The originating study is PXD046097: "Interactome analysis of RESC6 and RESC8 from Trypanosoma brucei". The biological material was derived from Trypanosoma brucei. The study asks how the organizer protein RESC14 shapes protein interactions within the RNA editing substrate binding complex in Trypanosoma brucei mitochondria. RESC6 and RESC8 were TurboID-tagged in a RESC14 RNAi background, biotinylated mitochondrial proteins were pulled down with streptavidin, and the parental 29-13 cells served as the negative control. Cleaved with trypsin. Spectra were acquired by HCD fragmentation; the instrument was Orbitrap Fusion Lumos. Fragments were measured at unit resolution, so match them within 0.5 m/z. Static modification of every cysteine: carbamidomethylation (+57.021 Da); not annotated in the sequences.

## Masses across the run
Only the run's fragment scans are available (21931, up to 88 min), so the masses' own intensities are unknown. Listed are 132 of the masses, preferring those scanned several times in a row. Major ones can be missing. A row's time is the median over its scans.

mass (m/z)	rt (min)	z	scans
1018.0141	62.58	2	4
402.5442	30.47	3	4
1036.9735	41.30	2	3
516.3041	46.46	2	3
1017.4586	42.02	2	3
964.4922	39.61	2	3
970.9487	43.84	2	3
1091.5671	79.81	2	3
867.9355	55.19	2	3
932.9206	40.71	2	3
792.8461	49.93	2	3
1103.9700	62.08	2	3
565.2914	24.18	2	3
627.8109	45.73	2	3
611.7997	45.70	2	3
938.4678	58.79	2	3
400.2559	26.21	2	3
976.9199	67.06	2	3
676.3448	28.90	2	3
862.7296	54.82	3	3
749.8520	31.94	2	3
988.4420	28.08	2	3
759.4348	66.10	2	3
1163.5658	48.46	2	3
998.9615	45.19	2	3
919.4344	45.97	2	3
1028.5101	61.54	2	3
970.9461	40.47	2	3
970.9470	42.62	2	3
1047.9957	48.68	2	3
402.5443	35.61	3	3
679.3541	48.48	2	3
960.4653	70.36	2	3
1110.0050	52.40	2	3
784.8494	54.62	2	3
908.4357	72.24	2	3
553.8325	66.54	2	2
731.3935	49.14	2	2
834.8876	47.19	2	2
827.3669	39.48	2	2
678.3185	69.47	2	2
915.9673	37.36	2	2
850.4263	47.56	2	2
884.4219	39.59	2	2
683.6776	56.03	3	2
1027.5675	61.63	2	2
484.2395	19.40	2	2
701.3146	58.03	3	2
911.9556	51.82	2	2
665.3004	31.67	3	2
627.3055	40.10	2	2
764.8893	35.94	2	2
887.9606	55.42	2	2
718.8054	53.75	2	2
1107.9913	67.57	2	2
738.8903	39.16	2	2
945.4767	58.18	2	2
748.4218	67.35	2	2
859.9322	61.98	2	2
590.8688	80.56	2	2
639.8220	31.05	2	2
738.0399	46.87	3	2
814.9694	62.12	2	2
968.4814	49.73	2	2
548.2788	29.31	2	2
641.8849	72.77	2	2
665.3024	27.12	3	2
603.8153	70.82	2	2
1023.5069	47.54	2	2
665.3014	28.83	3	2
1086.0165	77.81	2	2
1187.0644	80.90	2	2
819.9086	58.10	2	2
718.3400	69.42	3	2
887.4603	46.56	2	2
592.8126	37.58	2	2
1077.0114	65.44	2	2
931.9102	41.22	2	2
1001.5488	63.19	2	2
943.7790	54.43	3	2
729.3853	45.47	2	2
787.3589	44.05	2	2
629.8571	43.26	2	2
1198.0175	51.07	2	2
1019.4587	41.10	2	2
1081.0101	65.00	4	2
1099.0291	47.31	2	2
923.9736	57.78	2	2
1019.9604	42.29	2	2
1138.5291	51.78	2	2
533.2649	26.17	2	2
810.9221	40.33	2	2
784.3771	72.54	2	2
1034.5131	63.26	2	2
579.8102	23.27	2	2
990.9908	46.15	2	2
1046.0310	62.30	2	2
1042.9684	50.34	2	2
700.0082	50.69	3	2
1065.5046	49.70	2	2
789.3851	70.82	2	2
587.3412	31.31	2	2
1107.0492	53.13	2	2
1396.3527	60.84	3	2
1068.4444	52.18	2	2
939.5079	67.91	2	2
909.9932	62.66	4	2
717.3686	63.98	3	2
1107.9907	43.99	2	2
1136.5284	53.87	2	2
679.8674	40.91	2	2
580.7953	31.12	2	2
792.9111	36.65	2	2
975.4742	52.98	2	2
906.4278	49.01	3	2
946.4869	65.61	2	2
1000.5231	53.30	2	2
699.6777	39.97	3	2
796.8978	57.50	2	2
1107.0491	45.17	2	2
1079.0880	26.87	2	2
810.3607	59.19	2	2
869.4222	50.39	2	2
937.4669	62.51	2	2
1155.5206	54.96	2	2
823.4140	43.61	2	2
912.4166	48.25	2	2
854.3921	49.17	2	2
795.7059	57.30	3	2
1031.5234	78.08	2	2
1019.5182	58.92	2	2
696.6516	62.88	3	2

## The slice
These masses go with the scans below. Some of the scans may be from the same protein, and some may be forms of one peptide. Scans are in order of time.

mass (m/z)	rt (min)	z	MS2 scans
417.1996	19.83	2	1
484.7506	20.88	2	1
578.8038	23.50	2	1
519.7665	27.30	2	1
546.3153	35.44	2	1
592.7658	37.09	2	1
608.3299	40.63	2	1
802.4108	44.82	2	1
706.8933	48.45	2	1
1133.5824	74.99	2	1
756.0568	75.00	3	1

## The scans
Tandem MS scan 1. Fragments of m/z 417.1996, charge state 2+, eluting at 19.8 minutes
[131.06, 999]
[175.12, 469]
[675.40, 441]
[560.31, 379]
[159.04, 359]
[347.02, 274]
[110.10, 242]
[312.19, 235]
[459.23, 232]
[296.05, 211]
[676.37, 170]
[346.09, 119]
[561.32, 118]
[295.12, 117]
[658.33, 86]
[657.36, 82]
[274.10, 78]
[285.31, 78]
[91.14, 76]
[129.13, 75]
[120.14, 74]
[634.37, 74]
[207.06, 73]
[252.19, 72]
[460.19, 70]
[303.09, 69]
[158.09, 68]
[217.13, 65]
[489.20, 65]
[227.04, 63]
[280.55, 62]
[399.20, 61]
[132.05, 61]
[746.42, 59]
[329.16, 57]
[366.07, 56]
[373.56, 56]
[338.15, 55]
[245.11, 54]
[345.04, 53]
Identified fragments:
175.12 y1+
312.19 y2+
459.23 y3+
560.31 y4+
675.40 y5+
338.15 y5++
746.42 y6+
159.04 b2+
274.10 b3+
158.09 y1-NH3+
295.12 y2-NH3+
657.36 y5-H2O+
658.33 y5-NH3+
131.06 a2+
110.10 immonium H
120.14 immonium F
460.19 y3+ M+1
561.32 y4+ M+1
676.37 y5+ M+1
Best candidate: SADTFHR
Probability: 99%
From: Uncharacterized protein (Tb09.160.0470, Q38FZ3)

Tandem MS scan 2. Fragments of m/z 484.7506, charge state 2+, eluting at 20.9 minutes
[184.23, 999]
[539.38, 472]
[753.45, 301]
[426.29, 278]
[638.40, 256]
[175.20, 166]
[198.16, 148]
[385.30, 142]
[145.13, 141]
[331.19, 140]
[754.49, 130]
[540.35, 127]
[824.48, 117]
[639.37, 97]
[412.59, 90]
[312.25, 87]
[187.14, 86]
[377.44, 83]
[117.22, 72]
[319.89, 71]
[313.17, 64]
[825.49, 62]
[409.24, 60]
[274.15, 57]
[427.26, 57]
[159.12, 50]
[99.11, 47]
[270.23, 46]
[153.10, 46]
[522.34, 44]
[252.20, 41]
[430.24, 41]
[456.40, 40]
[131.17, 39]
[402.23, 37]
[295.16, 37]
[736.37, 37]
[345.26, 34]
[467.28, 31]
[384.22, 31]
Identified fragments:
175.20 y1+
312.25 y2+
426.29 y3+
539.38 y4+
270.23 y4++
638.40 y5+
319.89 y5++
753.45 y6+
377.44 y6++
824.48 y7+
456.40 y8++
145.13 b2+
331.19 b4+
430.24 b5+
295.16 y2-NH3+
409.24 y3-NH3+
522.34 y4-NH3+
736.37 y6-NH3+
198.16 b3-H2O+
117.22 a2+
402.23 a5+
427.26 y3+ M+1
540.35 y4+ M+1
754.49 y6+ M+1
825.49 y7+ M+1
Best candidate: GSADVINHR
Probability: 99%
From: Uncharacterized protein (Tb09.160.0470, Q38FZ3)

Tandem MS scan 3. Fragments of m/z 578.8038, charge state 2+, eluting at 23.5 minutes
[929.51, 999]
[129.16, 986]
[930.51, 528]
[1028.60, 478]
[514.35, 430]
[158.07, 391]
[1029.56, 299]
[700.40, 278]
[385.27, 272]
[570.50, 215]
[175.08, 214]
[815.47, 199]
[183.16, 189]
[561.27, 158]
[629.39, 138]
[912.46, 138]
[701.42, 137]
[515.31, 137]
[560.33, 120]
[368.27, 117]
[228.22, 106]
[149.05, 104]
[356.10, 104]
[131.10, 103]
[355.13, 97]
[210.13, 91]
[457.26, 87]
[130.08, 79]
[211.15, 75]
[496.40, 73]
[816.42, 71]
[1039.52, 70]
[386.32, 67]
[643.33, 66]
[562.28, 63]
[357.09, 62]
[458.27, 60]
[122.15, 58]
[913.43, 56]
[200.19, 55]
Identified fragments:
175.08 y1+
385.27 y3+
514.35 y4+
629.39 y5+
700.40 y6+
815.47 y7+
929.51 y8+
1028.60 y9+
228.22 b2+
457.26 b4+
643.33 b6+
368.27 y3-NH3+
496.40 y4-H2O+
912.46 y8-NH3+
210.13 b2-H2O+
200.19 a2+
386.32 y3+ M+1
515.31 y4+ M+1
701.42 y6+ M+1
816.42 y7+ M+1
913.43 y8-NH3+ M+1
930.51 y8+ M+1
1029.56 y9+ M+1
Best candidate: KVNDADEPLR
Probability: 99%
From: DUF2779 domain-containing protein (Tb11.02.4660, Q384Y7)

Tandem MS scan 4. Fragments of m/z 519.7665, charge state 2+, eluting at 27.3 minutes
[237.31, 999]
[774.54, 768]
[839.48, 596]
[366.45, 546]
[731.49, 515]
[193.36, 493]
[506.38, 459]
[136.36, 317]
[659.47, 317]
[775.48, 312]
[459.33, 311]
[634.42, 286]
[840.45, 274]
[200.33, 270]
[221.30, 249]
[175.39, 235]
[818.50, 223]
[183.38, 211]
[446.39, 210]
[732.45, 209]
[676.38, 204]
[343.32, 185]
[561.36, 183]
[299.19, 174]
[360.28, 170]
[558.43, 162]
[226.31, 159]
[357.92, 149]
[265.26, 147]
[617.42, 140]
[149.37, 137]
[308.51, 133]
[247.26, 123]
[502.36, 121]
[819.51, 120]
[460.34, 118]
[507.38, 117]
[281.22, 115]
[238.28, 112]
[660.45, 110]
Identified fragments:
360.28 y3+
459.33 y4+
558.43 y5+
659.47 y6+
774.54 y7+
265.26 b2+
343.32 y3-NH3+
247.26 b2-H2O+
237.31 a2+
460.34 y4+ M+1
660.45 y6+ M+1
775.48 y7+ M+1
Best candidate: TYDTVVGQR
Probability: 95%
From: Uncharacterized protein (Tb09.160.0470, Q38FZ3)

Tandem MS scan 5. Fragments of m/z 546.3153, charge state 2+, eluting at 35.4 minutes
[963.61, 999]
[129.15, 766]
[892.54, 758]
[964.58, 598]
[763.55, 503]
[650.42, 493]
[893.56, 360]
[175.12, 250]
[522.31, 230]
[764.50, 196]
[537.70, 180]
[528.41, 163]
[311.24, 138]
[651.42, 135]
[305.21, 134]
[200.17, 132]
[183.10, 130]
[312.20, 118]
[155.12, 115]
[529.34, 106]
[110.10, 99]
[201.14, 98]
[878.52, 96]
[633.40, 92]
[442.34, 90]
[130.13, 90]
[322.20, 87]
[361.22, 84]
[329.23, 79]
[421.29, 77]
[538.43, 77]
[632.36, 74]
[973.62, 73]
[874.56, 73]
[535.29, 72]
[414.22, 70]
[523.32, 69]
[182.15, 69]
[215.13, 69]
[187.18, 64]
Identified fragments:
175.12 y1+
322.20 y2+
421.29 y3+
522.31 y4+
650.42 y5+
763.55 y6+
892.54 y7+
963.61 y8+
200.17 b2+
329.23 b3+
442.34 b4+
305.21 y2-NH3+
632.36 y5-H2O+
633.40 y5-NH3+
874.56 y7-H2O+
182.15 b2-H2O+
183.10 b2-NH3+
311.24 b3-H2O+
414.22 a4+
523.32 y4+ M+1
651.42 y5+ M+1
764.50 y6+ M+1
893.56 y7+ M+1
964.58 y8+ M+1
Best candidate: KAELQTVFR
Probability: 99%
From: Uncharacterized protein (Tb09.160.0470, Q38FZ3)

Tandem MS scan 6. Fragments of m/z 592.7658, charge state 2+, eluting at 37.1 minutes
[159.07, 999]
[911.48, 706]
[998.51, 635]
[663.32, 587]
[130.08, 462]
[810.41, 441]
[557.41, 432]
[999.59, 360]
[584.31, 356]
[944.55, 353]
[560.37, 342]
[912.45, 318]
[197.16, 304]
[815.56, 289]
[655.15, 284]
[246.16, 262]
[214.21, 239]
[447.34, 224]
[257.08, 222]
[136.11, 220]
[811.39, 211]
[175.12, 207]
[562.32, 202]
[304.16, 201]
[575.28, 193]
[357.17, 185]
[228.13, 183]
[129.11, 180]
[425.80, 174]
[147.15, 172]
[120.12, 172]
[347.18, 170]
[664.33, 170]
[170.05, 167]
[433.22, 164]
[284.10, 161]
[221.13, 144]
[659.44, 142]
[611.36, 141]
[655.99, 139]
Identified fragments:
175.12 y1+
304.16 y2+
433.22 y3+
562.32 y4+
663.32 y5+
810.41 y6+
911.48 y7+
998.51 y8+
447.34 y7-H2O++
357.17 b3-H2O+
246.16 a2+
347.18 a3+
120.12 immonium F
664.33 y5+ M+1
811.39 y6+ M+1
912.45 y7+ M+1
999.59 y8+ M+1
Best candidate: WSTFTEEER
Probability: 99%
From: Uncharacterized protein (Tb09.160.0470, Q38FZ3)

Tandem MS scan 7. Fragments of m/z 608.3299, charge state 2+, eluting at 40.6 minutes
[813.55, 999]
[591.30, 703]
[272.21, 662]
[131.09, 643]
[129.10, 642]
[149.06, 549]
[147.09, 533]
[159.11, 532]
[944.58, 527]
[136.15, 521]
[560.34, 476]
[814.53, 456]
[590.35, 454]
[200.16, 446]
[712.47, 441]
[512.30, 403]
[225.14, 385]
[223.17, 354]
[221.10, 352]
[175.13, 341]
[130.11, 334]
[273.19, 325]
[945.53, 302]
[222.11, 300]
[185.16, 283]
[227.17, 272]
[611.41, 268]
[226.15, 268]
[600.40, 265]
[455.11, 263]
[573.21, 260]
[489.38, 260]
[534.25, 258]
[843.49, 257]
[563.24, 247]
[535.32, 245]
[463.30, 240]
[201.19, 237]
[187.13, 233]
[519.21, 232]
Identified fragments:
175.13 y1+
512.30 y4+
611.41 y5+
712.47 y6+
813.55 y7+
944.58 y8+
159.11 b2+
272.21 b3+
131.09 a2+
814.53 y7+ M+1
945.53 y8+ M+1
Best candidate: SALMTTVSHLR
Probability: 99%
From: Uncharacterized protein (Tb10.61.2210, Q388F2)

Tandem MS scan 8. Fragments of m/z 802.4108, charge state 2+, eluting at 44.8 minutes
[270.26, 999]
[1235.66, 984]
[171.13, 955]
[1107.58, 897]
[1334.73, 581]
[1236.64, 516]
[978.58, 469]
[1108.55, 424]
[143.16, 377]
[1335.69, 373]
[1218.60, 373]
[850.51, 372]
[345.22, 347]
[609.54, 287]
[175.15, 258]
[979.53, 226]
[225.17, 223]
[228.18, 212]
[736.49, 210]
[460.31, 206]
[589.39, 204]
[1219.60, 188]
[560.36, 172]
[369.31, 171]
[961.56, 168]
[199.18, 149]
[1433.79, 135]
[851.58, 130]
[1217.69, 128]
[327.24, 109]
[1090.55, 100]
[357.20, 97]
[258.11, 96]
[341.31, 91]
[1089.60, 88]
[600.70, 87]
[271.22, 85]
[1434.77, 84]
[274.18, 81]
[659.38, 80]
Identified fragments:
175.15 y1+
274.18 y2+
345.22 y3+
460.31 y4+
589.39 y5+
850.51 y7+
978.58 y8+
1107.58 y9+
1235.66 y10+
1334.73 y11+
1433.79 y12+
171.13 b2+
270.26 b3+
369.31 b4+
327.24 y3-H2O+
961.56 y8-NH3+
1089.60 y9-H2O+
1090.55 y9-NH3+
1217.69 y10-H2O+
1218.60 y10-NH3+
143.16 a2+
341.31 a4+
609.54 b6-NH3+ or y10-H2O++
736.49 y6+ or b7-H2O+
851.58 y7+ M+1
979.53 y8+ M+1
1108.55 y9+ M+1
1219.60 y10-NH3+ M+1
1236.64 y10+ M+1
1335.69 y11+ M+1
1434.77 y12+ M+1
Best candidate: AVVVQEQNFEDAVR
Probability: 99%
From: DUF2779 domain-containing protein (Tb11.02.4660, Q384Y7)

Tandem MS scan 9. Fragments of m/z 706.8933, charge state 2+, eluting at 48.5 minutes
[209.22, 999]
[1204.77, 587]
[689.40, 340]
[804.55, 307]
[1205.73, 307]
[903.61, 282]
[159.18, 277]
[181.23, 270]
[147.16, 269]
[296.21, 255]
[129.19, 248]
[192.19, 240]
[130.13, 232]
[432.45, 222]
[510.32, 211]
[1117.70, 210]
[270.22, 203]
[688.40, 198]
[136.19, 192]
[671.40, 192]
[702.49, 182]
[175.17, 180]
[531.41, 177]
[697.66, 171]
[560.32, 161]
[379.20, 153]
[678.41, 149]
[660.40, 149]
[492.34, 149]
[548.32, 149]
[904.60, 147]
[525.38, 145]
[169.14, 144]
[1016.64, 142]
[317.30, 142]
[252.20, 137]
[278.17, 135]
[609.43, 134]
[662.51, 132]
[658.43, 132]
Identified fragments:
147.16 y1+
317.30 y3+
432.45 y4+
531.41 y5+
804.55 y8+
903.61 y9+
1016.64 y10+
1117.70 y11+
1204.77 y12+
671.40 y13++
209.22 b2+
296.21 b3+
510.32 b5+
609.43 b6+
129.19 y1-H2O+
192.19 b2-NH3+
278.17 b3-H2O+
379.20 b4-H2O+
492.34 b5-H2O+
678.41 b7-H2O+
181.23 a2+
904.60 y9+ M+1
1205.73 y12+ M+1
Best candidate: AHSTLVSSVVDAVK
Probability: 99%
From: DUF2779 domain-containing protein (Tb11.02.4660, Q384Y7)

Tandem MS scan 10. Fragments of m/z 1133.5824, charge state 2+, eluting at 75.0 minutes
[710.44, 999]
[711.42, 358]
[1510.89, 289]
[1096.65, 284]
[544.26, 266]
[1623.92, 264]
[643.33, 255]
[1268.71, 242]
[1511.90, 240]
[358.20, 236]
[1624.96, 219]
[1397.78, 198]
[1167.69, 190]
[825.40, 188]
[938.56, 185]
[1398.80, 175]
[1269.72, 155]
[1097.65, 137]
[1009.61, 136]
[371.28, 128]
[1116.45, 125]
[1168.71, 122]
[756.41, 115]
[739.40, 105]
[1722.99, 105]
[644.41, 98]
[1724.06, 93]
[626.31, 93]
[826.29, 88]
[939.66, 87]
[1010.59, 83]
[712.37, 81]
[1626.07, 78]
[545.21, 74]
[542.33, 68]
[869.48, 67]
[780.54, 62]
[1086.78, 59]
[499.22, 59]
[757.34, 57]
Identified fragments:
371.28 y3+
542.33 y5+
710.44 y7+
825.40 y8+
938.56 y9+
1009.61 y10+
1096.65 y11+
1167.69 y12+
1268.71 y13+
1397.78 y14+
1510.89 y15+
1623.92 y16+
1722.99 y17+
358.20 b3+
544.26 b4+
643.33 b5+
756.41 b6+
869.48 b7+
626.31 b5-NH3+
739.40 b6-NH3+
545.21 b4+ M+1
644.41 b5+ M+1
711.42 y7+ M+1
757.34 b6+ M+1
826.29 y8+ M+1
939.66 y9+ M+1
1010.59 y10+ M+1
1097.65 y11+ M+1
1168.71 y12+ M+1
1269.72 y13+ M+1
1398.80 y14+ M+1
1511.90 y15+ M+1
1624.96 y16+ M+1
1724.06 y17+ M+1
Best candidate: DNQWVILETASALDPAGNPVR
Probability: 99%
From: DUF2779 domain-containing protein (Tb11.02.4660, Q384Y7)

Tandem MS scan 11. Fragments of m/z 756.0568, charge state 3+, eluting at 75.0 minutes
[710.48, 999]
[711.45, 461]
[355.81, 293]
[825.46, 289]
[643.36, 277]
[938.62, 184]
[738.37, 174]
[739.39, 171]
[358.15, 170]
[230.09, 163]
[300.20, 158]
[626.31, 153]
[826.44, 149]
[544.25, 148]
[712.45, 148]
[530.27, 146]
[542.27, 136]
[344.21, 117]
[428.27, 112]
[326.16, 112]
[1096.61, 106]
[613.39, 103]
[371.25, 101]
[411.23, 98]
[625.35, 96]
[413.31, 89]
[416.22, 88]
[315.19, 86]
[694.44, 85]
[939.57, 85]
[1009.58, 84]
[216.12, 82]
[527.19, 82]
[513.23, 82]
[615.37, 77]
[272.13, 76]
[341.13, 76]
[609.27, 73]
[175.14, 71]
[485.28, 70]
The same neutral mass as scan 10, in a different charge state and at about the same time. Recurring here: that scan's b5+, y3+, y5+, y7+, y8+, y9+, y10+ and y11+.
Identified fragments:
175.14 y1+
371.25 y3+
485.28 y4+
542.27 y5+
613.39 y6+
710.48 y7+
355.81 y7++
825.46 y8+
413.31 y8++
938.62 y9+
1009.58 y10+
1096.61 y11+
230.09 b2+
358.15 b3+
544.25 b4+
643.36 b5+
341.13 b3-NH3+
527.19 b4-NH3+
625.35 b5-H2O+
738.37 b6-H2O+
615.37 a5+
711.45 y7+ M+1
826.44 y8+ M+1
939.57 y9+ M+1
Best candidate: DNQWVILETASALDPAGNPVR
Probability: 99%
From: DUF2779 domain-containing protein (Tb11.02.4660, Q384Y7)

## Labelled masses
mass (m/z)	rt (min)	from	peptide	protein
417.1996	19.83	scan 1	SADTFHR	Uncharacterized protein (Q38FZ3)
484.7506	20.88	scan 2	GSADVINHR	Uncharacterized protein (Q38FZ3)
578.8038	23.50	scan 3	KVNDADEPLR	DUF2779 domain-containing protein (Q384Y7)
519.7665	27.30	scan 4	TYDTVVGQR	Uncharacterized protein (Q38FZ3)
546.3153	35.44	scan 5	KAELQTVFR	Uncharacterized protein (Q38FZ3)
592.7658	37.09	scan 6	WSTFTEEER	Uncharacterized protein (Q38FZ3)
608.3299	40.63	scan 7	SALMTTVSHLR	Uncharacterized protein (Q388F2)
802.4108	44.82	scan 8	AVVVQEQNFEDAVR	DUF2779 domain-containing protein (Q384Y7)
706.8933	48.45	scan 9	AHSTLVSSVVDAVK	DUF2779 domain-containing protein (Q384Y7)
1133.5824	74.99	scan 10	DNQWVILETASALDPAGNPVR	DUF2779 domain-containing protein (Q384Y7)
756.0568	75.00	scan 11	DNQWVILETASALDPAGNPVR	DUF2779 domain-containing protein (Q384Y7)

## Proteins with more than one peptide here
- Scans 1, 2, 4, 5 and 6: 5 peptides of Uncharacterized protein (Tb09.160.0470, Q38FZ3). These scans cover residues 140-148, 290-296, 493-501, 559-567 and 671-679 of its 734 residues.
- Scans 3, 8, 9, 10 and 11: 4 peptides of DUF2779 domain-containing protein (Tb11.02.4660, Q384Y7). These scans cover residues 6-29, 138-151 and 225-245 of its 967 residues.